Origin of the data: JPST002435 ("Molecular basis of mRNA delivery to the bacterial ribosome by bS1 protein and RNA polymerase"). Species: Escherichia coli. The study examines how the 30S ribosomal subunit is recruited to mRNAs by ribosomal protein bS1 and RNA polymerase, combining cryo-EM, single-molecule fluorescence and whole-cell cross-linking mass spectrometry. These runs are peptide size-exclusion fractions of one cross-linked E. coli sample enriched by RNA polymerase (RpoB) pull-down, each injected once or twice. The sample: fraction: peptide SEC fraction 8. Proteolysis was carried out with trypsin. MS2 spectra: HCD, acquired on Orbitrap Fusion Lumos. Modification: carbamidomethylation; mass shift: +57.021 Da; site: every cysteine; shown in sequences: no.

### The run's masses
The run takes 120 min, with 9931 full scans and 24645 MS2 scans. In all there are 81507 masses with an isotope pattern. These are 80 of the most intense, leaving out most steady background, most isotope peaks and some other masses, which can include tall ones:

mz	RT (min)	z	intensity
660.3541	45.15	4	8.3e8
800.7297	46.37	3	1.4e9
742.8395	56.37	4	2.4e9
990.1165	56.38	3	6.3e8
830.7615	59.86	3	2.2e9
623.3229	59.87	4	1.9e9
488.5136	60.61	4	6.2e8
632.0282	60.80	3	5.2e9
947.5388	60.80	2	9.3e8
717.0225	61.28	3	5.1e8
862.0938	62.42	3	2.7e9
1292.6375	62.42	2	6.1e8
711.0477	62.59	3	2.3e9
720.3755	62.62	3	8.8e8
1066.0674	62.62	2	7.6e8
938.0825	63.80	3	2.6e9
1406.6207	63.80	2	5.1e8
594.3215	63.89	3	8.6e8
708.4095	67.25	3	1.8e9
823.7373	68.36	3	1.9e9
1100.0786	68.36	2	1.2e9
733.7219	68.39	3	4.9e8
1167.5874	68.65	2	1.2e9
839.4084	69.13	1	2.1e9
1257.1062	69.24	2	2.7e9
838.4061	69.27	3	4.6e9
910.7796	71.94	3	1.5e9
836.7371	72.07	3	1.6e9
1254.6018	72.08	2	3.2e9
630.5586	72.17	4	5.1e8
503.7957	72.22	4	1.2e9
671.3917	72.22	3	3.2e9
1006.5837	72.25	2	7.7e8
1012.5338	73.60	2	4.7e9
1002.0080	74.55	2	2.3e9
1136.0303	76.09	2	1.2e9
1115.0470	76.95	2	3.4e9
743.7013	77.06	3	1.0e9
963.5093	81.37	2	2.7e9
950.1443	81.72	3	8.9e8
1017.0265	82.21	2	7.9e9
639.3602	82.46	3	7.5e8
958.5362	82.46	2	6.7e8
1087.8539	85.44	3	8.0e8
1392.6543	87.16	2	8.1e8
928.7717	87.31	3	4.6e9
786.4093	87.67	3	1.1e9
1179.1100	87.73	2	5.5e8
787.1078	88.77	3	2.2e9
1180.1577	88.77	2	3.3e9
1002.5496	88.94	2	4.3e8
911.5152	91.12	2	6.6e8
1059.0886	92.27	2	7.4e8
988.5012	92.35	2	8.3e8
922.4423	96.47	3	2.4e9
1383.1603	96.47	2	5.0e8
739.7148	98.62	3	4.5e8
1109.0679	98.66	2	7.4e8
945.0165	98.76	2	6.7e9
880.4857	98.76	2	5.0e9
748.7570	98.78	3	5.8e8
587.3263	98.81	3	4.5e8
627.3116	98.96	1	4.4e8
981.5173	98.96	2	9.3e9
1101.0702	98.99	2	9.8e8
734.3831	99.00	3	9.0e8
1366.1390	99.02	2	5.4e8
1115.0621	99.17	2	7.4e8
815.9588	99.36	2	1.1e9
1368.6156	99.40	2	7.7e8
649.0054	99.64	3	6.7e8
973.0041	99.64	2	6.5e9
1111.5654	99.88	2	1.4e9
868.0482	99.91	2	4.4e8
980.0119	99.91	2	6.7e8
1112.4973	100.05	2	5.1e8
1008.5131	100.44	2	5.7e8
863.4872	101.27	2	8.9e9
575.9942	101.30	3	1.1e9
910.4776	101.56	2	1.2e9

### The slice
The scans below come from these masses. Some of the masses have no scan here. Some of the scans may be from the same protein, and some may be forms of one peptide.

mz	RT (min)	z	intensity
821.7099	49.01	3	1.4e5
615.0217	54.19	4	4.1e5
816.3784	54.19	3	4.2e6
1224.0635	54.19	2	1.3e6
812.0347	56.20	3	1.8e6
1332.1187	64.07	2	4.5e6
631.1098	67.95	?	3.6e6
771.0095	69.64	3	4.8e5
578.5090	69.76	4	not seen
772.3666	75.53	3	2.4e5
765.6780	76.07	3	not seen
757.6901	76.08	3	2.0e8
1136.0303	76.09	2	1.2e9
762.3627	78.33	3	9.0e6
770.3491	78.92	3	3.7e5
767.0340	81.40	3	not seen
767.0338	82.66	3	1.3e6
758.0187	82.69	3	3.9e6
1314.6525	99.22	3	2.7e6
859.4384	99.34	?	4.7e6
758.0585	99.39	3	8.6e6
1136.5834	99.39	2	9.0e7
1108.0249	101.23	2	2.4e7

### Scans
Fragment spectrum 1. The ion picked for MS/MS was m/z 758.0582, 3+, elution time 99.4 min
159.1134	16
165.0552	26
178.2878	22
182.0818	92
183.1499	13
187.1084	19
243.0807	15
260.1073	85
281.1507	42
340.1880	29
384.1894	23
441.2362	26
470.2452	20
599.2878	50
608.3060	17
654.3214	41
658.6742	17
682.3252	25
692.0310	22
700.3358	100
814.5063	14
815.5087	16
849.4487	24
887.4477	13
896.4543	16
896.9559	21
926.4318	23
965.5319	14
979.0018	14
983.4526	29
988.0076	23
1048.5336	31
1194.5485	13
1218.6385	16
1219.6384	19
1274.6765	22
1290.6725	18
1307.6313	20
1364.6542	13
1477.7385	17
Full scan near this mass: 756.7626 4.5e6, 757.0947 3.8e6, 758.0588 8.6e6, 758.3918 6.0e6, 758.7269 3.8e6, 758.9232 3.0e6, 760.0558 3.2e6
Proposed peptide: VCPIETPEGPNIGLINSLSVY
Estimated probability: 0.99
Lower-ranked matches: n/a
From: DNA-directed RNA polymerase subunit beta (rpoB, P0A8V4)
Peaks accounted for: b6+ at 700.3358, y1+ at 182.0818, b2+ at 260.1073, b5+ at 599.2878, y2+ at 281.1507, PIE internal at 340.1880, b9+ at 983.4526, PIET internal at 441.2362, b6-H2O+ at 682.3252, b8+ at 926.4318, b4+ at 470.2452, b12+ at 1307.6313, SV internal at 187.1084, b14+ at 1477.7385, PEGPNI internal at 608.3060, SV-CO internal at 159.1134, y9+ at 965.5319, b11+ at 1194.5485, b13+ at 1364.6542

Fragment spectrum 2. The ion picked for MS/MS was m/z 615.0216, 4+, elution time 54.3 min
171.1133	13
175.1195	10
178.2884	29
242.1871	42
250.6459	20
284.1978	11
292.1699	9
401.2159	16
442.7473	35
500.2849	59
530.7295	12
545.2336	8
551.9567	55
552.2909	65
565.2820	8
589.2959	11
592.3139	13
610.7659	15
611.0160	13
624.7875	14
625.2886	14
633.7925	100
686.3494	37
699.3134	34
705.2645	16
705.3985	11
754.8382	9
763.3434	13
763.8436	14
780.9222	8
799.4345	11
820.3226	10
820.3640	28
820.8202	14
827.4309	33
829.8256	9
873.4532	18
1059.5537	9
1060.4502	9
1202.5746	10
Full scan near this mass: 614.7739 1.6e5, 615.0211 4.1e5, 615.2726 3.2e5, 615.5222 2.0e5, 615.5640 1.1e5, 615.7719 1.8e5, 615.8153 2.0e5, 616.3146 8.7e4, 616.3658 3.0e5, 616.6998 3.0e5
Proposed peptide: no confident match

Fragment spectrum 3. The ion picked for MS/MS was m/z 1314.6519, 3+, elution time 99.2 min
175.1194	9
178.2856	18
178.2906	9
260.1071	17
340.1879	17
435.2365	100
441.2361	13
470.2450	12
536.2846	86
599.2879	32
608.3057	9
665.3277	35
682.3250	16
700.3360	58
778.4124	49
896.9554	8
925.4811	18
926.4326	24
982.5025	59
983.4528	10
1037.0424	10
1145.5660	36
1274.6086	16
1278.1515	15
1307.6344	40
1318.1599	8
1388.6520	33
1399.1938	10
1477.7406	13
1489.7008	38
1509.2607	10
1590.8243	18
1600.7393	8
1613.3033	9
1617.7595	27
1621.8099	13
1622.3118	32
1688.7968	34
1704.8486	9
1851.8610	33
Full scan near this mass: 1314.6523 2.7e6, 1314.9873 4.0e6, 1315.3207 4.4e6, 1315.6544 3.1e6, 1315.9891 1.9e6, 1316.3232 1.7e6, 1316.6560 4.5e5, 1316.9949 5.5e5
Compared with scan 1, this peptide measures about 1669.78 Da heavier. The peaks in common include scan 1's b2+, b4+, b5+, b6+, b8+, b9+, b12+ and b14+. Shifted by that mass: that scan's y1+ to 1851.8610 (y15+ here).
Proposed peptide: VCPIETPEGPNIGLINSLSVYAQTNEYGFLETPYR
Estimated probability: 0.99
Lower-ranked matches: n/a
From: DNA-directed RNA polymerase subunit beta (rpoB, P0A8V4)
Peaks accounted for: y3+ at 435.2365, y4+ at 536.2846, y8+ at 982.5025, b6+ at 700.3360, y6+ at 778.4124, b12+ at 1307.6344, y12+ at 1489.7008, y9+ at 1145.5660, y5+ at 665.3277, y14+ at 1688.7968, y15+ at 1851.8610, y11+ at 1388.6520, b5+ at 599.2879, y29++ iso1 at 1622.3118, y13+ at 1617.7595, b8+ at 926.4326, b15+ at 1590.8243, y7+ at 925.4811, PIE internal at 340.1879, b2+ at 260.1071, y10+ at 1274.6086, b6-H2O+ at 682.3250, y29++ at 1621.8099, b14+ at 1477.7406, PIET internal at 441.2361, b4+ at 470.2450, b9+ at 983.4528, y1+ at 175.1194, PEGPNI internal at 608.3057, y29-NH3++ at 1613.3033, y23++ at 1318.1599, y13-NH3+ at 1600.7393

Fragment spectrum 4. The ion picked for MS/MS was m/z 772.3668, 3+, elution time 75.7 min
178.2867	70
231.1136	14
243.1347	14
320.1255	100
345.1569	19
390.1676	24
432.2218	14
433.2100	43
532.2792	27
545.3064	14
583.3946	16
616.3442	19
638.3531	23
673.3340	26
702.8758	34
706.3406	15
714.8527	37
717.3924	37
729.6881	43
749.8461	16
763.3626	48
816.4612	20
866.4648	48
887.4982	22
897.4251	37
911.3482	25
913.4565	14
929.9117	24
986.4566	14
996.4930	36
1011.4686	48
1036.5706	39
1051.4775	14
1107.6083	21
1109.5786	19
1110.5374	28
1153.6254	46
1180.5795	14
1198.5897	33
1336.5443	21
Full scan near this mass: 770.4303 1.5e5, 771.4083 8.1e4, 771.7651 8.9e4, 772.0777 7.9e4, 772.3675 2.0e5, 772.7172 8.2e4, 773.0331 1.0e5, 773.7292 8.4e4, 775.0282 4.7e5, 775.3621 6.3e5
Proposed peptide: none found

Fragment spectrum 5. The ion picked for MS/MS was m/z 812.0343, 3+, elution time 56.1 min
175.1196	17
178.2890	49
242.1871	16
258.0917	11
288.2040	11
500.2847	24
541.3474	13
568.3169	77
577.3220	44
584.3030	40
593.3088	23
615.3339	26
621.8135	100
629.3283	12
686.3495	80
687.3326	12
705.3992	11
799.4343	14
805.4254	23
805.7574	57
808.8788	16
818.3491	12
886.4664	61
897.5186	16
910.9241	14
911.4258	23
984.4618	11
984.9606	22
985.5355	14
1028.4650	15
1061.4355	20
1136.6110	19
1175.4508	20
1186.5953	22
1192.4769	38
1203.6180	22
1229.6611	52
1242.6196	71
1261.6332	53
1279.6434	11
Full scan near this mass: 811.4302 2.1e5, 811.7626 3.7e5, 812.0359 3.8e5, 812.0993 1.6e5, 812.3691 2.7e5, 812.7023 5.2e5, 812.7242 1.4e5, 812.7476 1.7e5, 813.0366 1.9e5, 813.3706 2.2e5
Proposed peptide: SNQNTCIN[Deamidated]QMPCVSLGEPVER
Estimated probability: 0.75
Lower-ranked matches: SNQNTCINQ[Deamidated]MPCVSLGEPVER, 0.15
Too few site-determining ions to place the modification firmly.
From: DNA-directed RNA polymerase subunit beta (rpoB, P0A8V4)
Fragments explained for the first candidate: y11++ at 621.8135, y6+ at 686.3495, y11+ at 1242.6196, y8+ at 886.4664, b10+ at 1192.4769, y4+ at 500.2847, b9+ at 1061.4355, b10-NH3+ at 1175.4508, y1+ at 175.1196, y14++ at 808.8788, y9+ at 985.5355, y7+ at 799.4343, y5+ at 629.3283, y12++ at 687.3326, b7+ at 818.3491, PC internal at 258.0917

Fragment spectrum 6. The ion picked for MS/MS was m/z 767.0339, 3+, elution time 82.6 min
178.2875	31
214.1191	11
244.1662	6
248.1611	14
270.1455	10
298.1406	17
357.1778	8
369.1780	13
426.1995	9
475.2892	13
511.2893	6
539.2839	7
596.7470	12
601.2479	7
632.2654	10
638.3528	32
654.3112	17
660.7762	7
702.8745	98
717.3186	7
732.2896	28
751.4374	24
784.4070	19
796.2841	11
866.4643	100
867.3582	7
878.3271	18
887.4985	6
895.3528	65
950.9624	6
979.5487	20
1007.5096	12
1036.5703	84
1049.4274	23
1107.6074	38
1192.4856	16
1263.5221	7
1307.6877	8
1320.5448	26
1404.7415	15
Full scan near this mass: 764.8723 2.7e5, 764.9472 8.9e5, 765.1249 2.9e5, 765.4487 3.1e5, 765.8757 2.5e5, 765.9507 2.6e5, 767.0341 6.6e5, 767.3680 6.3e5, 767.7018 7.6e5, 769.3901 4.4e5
Proposed peptide: VNE[Methyl]DEMYPGE[Methyl]AGIDIYNLTK
Estimated probability: 0.80
Lower-ranked matches: VNEDE[Methyl]MYPGE[Methyl]AGIDIYNLTK, 0.05
Too few site-determining ions to place the modification firmly.
From: DNA-directed RNA polymerase subunit beta (rpoB, P0A8V4)
Fragments explained for the first candidate: y7+ at 866.4643, y13++ at 702.8745, y9+ at 1036.5703, b7+ at 895.3528, y10+ at 1107.6074, y5+ at 638.3528, b6+ at 732.2896, b12+ at 1320.5448, y6+ at 751.4374, b9+ at 1049.4274, y8+ at 979.5487, y14++ at 784.4070, b7-NH3+ at 878.3271, PGE[Methyl] internal at 298.1406, b10+ at 1192.4856, y13+ at 1404.7415, y2+ at 248.1611, y4+ at 475.2892, PGE[Methyl]A internal at 369.1780, b2+ at 214.1191, PGE[Methyl]AG internal at 426.1995, y12+ at 1307.6877, b3+ at 357.1778, a7+ at 867.3582, b5+ at 601.2479, PGE[Methyl]AGI internal at 539.2839, b11+ at 1263.5221

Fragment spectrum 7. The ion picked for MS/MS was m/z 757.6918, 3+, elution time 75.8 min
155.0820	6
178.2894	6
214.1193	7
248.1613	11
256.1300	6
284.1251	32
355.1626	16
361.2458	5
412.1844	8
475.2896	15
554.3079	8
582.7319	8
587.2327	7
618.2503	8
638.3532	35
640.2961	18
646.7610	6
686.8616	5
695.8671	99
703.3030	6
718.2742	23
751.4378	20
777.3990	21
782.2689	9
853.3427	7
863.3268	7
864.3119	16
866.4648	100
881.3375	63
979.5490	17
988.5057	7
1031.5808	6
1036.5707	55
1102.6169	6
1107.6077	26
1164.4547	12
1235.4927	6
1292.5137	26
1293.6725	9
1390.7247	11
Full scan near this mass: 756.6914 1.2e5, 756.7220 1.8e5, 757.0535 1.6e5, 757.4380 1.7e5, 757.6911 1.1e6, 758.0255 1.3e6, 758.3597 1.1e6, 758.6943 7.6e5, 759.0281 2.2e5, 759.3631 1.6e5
Proposed peptide: VNEDEMYPGEAGIDIYNLTK
Estimated probability: 0.99
Lower-ranked matches: n/a
From: DNA-directed RNA polymerase subunit beta (rpoB, P0A8V4)
Peaks accounted for: y7+ at 866.4648, y13++ at 695.8671, b7+ at 881.3375, y9+ at 1036.5707, y5+ at 638.3532, PGE internal at 284.1251, y10+ at 1107.6077, b12+ at 1292.5137, b6+ at 718.2742, y14++ at 777.3990, y6+ at 751.4378, y8+ at 979.5490, b7-NH3+ at 864.3119, PGEA internal at 355.1626, y4+ at 475.2896, b10+ at 1164.4547, y13+ at 1390.7247, y2+ at 248.1613, y12+ at 1293.6725, PGEAG internal at 412.1844, y10++ at 554.3079, b2+ at 214.1193, b7-H2O+ at 863.3268, b5+ at 587.2327, a7+ at 853.3427, PG internal at 155.0820, b11+ at 1235.4927, y13-H2O++ at 686.8616, y3+ at 361.2458

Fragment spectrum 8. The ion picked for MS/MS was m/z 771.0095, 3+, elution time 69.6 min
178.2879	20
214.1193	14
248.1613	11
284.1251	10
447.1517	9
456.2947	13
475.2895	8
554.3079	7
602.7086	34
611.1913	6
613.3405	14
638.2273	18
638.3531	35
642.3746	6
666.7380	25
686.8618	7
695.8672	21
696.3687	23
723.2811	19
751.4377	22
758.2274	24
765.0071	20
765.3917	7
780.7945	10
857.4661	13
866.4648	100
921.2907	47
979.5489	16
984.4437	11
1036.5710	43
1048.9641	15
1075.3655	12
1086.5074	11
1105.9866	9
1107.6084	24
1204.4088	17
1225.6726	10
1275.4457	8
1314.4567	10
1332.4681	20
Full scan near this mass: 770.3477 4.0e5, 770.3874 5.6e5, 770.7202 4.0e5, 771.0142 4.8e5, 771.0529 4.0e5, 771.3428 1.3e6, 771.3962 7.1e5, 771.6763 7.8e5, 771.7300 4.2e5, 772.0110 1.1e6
Relative to scan 7, this peptide measures about 39.95 Da heavier. Recurring here: that scan's y5+, y6+, y7+, y8+, y9+, y10+, y10++ and y13++. Shifted by that mass: that scan's b6+ to 758.2274, b7+ to 921.2907, b10+ to 1204.4088, b11+ to 1275.4457, b12+ to 1332.4681.
Proposed peptide: VNEDEM[Oxidation]YPGEAGIDIYNLTK with an aluminium ion in place of three protons (+23.958 Da) (unlocalised)
Estimated probability: 0.90
Lower-ranked matches: n/a
From: DNA-directed RNA polymerase subunit beta (rpoB, P0A8V4)
Peaks accounted for: y7+ at 866.4648, b7+ at 921.2907, y9+ at 1036.5710, y5+ at 638.3531, b6+ at 758.2274, y10+ at 1107.6084, y13++ iso1 at 696.3687, y6+ at 751.4377, y13++ at 695.8672, parent-H2O+++ at 765.0071, b12+ at 1332.4681, b10+ at 1204.4088, y8+ at 979.5489, b2+ at 214.1193, b9+ at 1075.3655, y2+ at 248.1613, b12-H2O+ at 1314.4567, PGE internal at 284.1251, y4+ at 475.2895, b11+ at 1275.4457, y13-H2O++ at 686.8618, y10++ at 554.3079, b5+ at 611.1913

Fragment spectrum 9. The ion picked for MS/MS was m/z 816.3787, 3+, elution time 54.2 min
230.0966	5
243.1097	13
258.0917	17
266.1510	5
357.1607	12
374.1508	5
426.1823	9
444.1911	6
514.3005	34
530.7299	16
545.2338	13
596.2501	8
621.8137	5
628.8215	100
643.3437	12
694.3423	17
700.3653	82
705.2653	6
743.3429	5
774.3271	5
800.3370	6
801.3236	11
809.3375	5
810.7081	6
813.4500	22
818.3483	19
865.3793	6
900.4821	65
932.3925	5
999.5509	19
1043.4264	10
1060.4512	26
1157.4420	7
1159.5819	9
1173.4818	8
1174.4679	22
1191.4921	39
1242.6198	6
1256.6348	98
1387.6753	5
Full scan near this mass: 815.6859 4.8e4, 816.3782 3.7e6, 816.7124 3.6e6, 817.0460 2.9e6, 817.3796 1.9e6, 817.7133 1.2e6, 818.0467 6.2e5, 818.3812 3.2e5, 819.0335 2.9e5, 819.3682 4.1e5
Proposed peptide: SNQNTCINQMPCVSLGEPVE[Methyl]R
Estimated probability: 0.85
Lower-ranked matches: n/a
From: DNA-directed RNA polymerase subunit beta (rpoB, P0A8V4)
Peaks accounted for: y11++ at 628.8215, y11+ at 1256.6348, y6+ at 700.3653, y8+ at 900.4821, b10+ at 1191.4921, y4+ at 514.3005, b9+ at 1060.4512, y7+ at 813.4500, b10-NH3+ at 1174.4679, y9+ at 999.5509, b7+ at 818.3483, y12++ at 694.3423, PC internal at 258.0917, b5+ at 545.2338, NQ internal at 243.1097, y5+ at 643.3437, QMP internal at 357.1607, b7-NH3+ at 801.3236, b9-NH3+ at 1043.4264, y10+ at 1159.5819, b10-H2O+ at 1173.4818, b6+ at 705.2653, PCVS internal at 444.1911, b7-H2O+ at 800.3370, parent-NH3+++ at 810.7081, y12+ at 1387.6753, b8+ at 932.3925, NQM internal at 374.1508, PC-CO internal at 230.0966

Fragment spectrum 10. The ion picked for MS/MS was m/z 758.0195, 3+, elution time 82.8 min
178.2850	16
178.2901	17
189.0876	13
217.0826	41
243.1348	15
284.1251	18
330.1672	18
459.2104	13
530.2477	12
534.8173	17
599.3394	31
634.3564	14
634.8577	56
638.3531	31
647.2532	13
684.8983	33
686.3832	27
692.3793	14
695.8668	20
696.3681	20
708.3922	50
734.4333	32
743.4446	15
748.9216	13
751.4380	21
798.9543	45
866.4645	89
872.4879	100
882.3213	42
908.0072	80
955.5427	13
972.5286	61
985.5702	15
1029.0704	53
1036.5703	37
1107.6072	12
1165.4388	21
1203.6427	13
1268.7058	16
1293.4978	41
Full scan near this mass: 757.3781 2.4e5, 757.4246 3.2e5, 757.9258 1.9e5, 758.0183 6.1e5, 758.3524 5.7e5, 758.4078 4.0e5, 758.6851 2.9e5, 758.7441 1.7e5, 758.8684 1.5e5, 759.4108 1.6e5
Compared with scan 7, this peptide measures about 0.98 Da heavier. Recurring here: scan 7's y5+, y6+, y7+, y9+, y10+ and y13++. Moved by the same mass: that scan's b7+ to 882.3213, b10+ to 1165.4388, b12+ to 1293.4978.
Proposed peptide: VN[Deamidated]EDEMYPGEAGIDIYNLTK
Estimated probability: 0.85
Lower-ranked matches: n/a
From: DNA-directed RNA polymerase subunit beta (rpoB, P0A8V4)
Peaks accounted for: y7+ at 866.4645, b7+ at 882.3213, b12+ at 1293.4978, y9+ at 1036.5703, y5+ at 638.3531, b10+ at 1165.4388, y6+ at 751.4380, y13++ iso1 at 696.3681, y13++ at 695.8668, PGE internal at 284.1251, y10+ at 1107.6072

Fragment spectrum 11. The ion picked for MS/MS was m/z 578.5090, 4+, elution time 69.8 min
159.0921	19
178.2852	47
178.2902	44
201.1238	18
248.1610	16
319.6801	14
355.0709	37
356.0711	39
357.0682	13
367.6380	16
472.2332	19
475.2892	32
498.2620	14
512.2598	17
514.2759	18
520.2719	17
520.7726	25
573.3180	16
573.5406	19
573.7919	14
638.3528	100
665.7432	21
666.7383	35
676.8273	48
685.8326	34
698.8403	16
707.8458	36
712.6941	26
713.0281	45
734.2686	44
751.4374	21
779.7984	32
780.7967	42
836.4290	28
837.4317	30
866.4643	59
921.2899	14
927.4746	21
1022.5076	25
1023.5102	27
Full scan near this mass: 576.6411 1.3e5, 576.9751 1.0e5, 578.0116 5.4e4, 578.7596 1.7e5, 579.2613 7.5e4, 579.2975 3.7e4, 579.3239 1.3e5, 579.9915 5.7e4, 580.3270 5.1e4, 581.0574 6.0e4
Proposed peptide: VNEDEM[Oxidation]YPGEAGIDIYNLTK with an aluminium ion in place of three protons (+23.958 Da); the site is not settled
Estimated probability: 0.40
Lower-ranked matches: n/a
From: DNA-directed RNA polymerase subunit beta (rpoB, P0A8V4), if the peptide is right
Peaks accounted for: y5+ at 638.3528, y7+ at 866.4643, b6+ at 734.2686, y13++ at 707.8458, y4+ at 475.2892, y6+ at 751.4374, y13-H2O++ at 698.8403, y2+ at 248.1610, y5++ at 319.6801

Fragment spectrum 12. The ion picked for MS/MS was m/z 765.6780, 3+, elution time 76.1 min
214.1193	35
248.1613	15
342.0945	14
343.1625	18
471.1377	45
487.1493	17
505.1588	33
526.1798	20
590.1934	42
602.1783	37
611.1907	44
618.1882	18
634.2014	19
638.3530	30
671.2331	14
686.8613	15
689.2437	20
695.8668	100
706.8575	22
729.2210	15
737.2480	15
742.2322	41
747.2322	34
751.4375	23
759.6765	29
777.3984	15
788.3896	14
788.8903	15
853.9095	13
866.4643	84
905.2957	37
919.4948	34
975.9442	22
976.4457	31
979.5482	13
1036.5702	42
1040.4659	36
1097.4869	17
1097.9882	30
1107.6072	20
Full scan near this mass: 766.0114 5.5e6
Against scan 8, this peptide measures about 15.99 Da lighter. The peaks in common include scan 8's y2+, y5+, y6+, y7+, y8+, y9+, y10+ and y13++. Shifted by that mass: scan 8's b6+ to 742.2322, b7+ to 905.2957.
Proposed peptide: VNEDEMYPGEAGIDIYNLTK with an aluminium ion in place of three protons (+23.958 Da) (unlocalised)
Estimated probability: 0.90
Lower-ranked matches: n/a
From: DNA-directed RNA polymerase subunit beta (rpoB, P0A8V4)
Peaks accounted for: y13++ at 695.8668, y7+ at 866.4643, b5+ at 611.1907, y9+ at 1036.5702, b6+ at 742.2322, b7+ at 905.2957, b2+ at 214.1193, y5+ at 638.3530, parent-H2O+++ at 759.6765, y6+ at 751.4375, y10+ at 1107.6072, b3+ at 343.1625, y13-H2O++ at 686.8613, y14++ at 777.3984, y2+ at 248.1613, y8+ at 979.5482

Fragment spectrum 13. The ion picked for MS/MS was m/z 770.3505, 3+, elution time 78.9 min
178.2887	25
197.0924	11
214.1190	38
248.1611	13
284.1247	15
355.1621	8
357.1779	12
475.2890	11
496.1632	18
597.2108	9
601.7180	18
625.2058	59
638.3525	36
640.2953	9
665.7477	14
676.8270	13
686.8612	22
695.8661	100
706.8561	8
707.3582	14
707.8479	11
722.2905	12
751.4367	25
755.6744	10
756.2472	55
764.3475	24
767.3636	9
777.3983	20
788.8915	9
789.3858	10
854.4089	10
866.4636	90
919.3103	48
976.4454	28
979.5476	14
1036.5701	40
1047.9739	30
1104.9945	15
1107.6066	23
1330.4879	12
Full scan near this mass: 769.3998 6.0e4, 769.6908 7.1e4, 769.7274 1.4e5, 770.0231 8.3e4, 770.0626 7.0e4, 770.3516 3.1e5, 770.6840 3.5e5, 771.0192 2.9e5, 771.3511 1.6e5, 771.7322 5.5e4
Relative to scan 8, the neutral mass is about 1.98 Da lighter. The peaks in common include that scan's y4+, y5+, y6+, y7+, y8+, y9+, y10+ and y13++. Moved by the same mass: that scan's b6+ to 756.2472, b7+ to 919.3103, b12+ to 1330.4879.
Proposed peptide: VNEDEM[Oxidation]YPGEAGIDIYNLTK plus a sodium ion in place of a proton (+21.982 Da), site not determined
Estimated probability: 0.90
Lower-ranked matches: n/a
From: DNA-directed RNA polymerase subunit beta (rpoB, P0A8V4)
Peaks accounted for: y13++ at 695.8661, y7+ at 866.4636, b6+ at 756.2472, b7+ at 919.3103, y9+ at 1036.5701, b2+ at 214.1190, y5+ at 638.3525, y6+ at 751.4367, parent-H2O+++ at 764.3475, y10+ at 1107.6066, y13-H2O++ at 686.8612, y14++ at 777.3983, PGE internal at 284.1247, y8+ at 979.5476, y2+ at 248.1611, b12+ at 1330.4879, AGID internal at 357.1779, y4+ at 475.2890, b2-NH3+ at 197.0924, PGEA internal at 355.1621

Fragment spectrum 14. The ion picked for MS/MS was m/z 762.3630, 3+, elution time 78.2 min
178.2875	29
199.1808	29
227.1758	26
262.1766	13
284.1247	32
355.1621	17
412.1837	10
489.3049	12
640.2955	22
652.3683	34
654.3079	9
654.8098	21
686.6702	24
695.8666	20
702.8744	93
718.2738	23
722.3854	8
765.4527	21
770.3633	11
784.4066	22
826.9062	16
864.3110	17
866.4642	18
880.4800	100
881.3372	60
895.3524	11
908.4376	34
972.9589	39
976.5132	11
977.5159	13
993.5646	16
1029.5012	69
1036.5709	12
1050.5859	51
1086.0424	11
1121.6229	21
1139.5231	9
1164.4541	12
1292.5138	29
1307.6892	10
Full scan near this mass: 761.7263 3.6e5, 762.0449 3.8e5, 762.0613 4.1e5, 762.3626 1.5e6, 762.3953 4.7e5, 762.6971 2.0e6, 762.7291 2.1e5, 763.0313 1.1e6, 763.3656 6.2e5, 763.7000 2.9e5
Proposed peptide: no peptide assigned

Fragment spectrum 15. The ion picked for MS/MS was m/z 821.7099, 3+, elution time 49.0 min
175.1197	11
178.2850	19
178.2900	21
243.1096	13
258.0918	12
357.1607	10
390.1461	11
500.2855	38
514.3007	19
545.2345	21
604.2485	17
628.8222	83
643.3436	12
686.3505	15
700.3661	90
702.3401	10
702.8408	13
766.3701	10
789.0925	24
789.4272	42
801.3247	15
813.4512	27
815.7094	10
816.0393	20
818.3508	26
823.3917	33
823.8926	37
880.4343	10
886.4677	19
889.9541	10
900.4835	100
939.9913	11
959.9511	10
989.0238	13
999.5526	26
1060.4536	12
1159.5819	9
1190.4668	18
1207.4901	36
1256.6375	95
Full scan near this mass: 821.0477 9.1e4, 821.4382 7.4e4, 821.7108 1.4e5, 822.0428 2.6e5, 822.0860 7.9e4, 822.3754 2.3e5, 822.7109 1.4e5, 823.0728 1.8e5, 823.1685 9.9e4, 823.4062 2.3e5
Relative to scan 9, this peptide measures about 15.99 Da heavier. Recurring here: scan 9's y5+, y6+, y7+, y8+, y9+, y10+, y11+ and y11++. Moved by the same mass, divided by the ion's charge: that scan's b10+ to 1207.4901, y12++ to 702.3401.
Proposed peptide: SNQNTCINQM[Oxidation]PCVSLGE[Methyl]PVER
Estimated probability: 0.70
Lower-ranked matches: SNQNTCINQM[Oxidation]PCVSLGEPVE[Methyl]R, 0.15
Too few site-determining ions to place the modification firmly.
From: DNA-directed RNA polymerase subunit beta (rpoB, P0A8V4)
Fragments explained for the first candidate: y8+ at 900.4835, y11+ at 1256.6375, y6+ at 700.3661, y11++ at 628.8222, y4+ at 500.2855, y14++ iso1 at 823.8926, b10+ at 1207.4901, y14++ at 823.3917, y7+ at 813.4512, y9+ at 999.5526, b7+ at 818.3508, b5+ at 545.2345, parent-NH3+++ at 816.0393, b10-NH3+ at 1190.4668, b7-NH3+ at 801.3247, y12++ iso1 at 702.8408, NQ internal at 243.1096, PC internal at 258.0918, y5+ at 643.3436, b9+ at 1060.4536, NQM[Oxidation] internal at 390.1461, y1+ at 175.1197, y12++ at 702.3401, PCV internal at 357.1607, y13++ at 766.3701, parent-H2O+++ at 815.7094, y16++ at 959.9511, y10+ at 1159.5819

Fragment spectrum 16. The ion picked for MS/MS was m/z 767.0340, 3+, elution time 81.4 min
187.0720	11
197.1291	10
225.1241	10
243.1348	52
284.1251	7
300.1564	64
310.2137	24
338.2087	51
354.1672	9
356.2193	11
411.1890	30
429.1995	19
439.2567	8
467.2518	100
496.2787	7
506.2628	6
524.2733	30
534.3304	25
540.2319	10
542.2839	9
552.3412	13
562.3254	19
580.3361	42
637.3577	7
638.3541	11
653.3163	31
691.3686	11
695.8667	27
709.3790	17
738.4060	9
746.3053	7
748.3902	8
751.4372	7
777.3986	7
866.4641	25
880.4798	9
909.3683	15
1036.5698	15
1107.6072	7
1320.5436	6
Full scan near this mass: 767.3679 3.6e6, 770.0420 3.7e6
Proposed peptide: VNE[Methyl]DE[Methyl]MYPGEAGIDIYNLTK
Estimated probability: 0.20
Lower-ranked matches: VNE[Methyl]D[Methyl]EMYPGEAGIDIYNLTK, 0.10; VNED[Methyl]E[Methyl]MYPGEAGIDIYNLTK, 0.10
Too few site-determining ions to place the modification firmly.
From: DNA-directed RNA polymerase subunit beta (rpoB, P0A8V4), if the peptide is right
Fragments explained for the first candidate: y13++ at 695.8667, y7+ at 866.4641, y9+ at 1036.5698, b7+ at 909.3683, y5+ at 638.3541, y10+ at 1107.6072, y6+ at 751.4372, b6+ at 746.3053, y14++ at 777.3986, b12+ at 1320.5436

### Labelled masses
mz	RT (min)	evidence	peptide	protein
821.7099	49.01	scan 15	SNQNTCINQM[Oxidation]PCVSLGE[Methyl]PVER (site uncertain)	rpoB
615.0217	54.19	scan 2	no label	-
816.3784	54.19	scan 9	SNQNTCINQMPCVSLGEPVE[Methyl]R	rpoB
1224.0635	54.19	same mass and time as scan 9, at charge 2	SNQNTCINQMPCVSLGEPVE[Methyl]R	rpoB
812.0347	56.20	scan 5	SNQNTCIN[Deamidated]QMPCVSLGEPVER (site uncertain)	rpoB
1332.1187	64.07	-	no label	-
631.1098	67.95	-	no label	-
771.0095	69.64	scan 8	VNEDEM[Oxidation]YPGEAGIDIYNLTK + an aluminium ion in place of three protons (+23.958 Da) (site open)	rpoB
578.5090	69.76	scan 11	VNEDEM[Oxidation]YPGEAGIDIYNLTK plus an aluminium ion in place of three protons (+23.958 Da), site not determined (only a guess)	rpoB, if the peptide is right
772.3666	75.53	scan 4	no label	-
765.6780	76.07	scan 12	VNEDEMYPGEAGIDIYNLTK with an aluminium ion in place of three protons (+23.958 Da) (unlocalised)	rpoB
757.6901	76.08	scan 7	VNEDEMYPGEAGIDIYNLTK	rpoB
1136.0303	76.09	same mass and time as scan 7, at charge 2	VNEDEMYPGEAGIDIYNLTK	rpoB
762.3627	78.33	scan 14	no label	-
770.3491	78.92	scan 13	VNEDEM[Oxidation]YPGEAGIDIYNLTK plus a sodium ion in place of a proton (+21.982 Da), site not determined	rpoB
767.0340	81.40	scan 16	VNE[Methyl]DE[Methyl]MYPGEAGIDIYNLTK (only a guess)	rpoB, if the peptide is right
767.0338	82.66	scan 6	VNE[Methyl]DEMYPGE[Methyl]AGIDIYNLTK (site uncertain)	rpoB
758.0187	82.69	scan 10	VN[Deamidated]EDEMYPGEAGIDIYNLTK	rpoB
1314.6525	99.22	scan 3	VCPIETPEGPNIGLINSLSVYAQTNEYGFLETPYR	rpoB
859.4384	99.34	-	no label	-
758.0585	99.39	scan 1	VCPIETPEGPNIGLINSLSVY	rpoB
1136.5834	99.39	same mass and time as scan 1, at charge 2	VCPIETPEGPNIGLINSLSVY	rpoB
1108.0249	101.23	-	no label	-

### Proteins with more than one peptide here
- Scans 1, 3, 5, 6, 7, 8, 9, 10, 12, 13 and 15: 4 peptides of DNA-directed RNA polymerase subunit beta (rpoB, P0A8V4). These scans cover residues 558-592, 736-755 and 759-779 of its 1342 residues. Scans 11 and 16 may belong here too.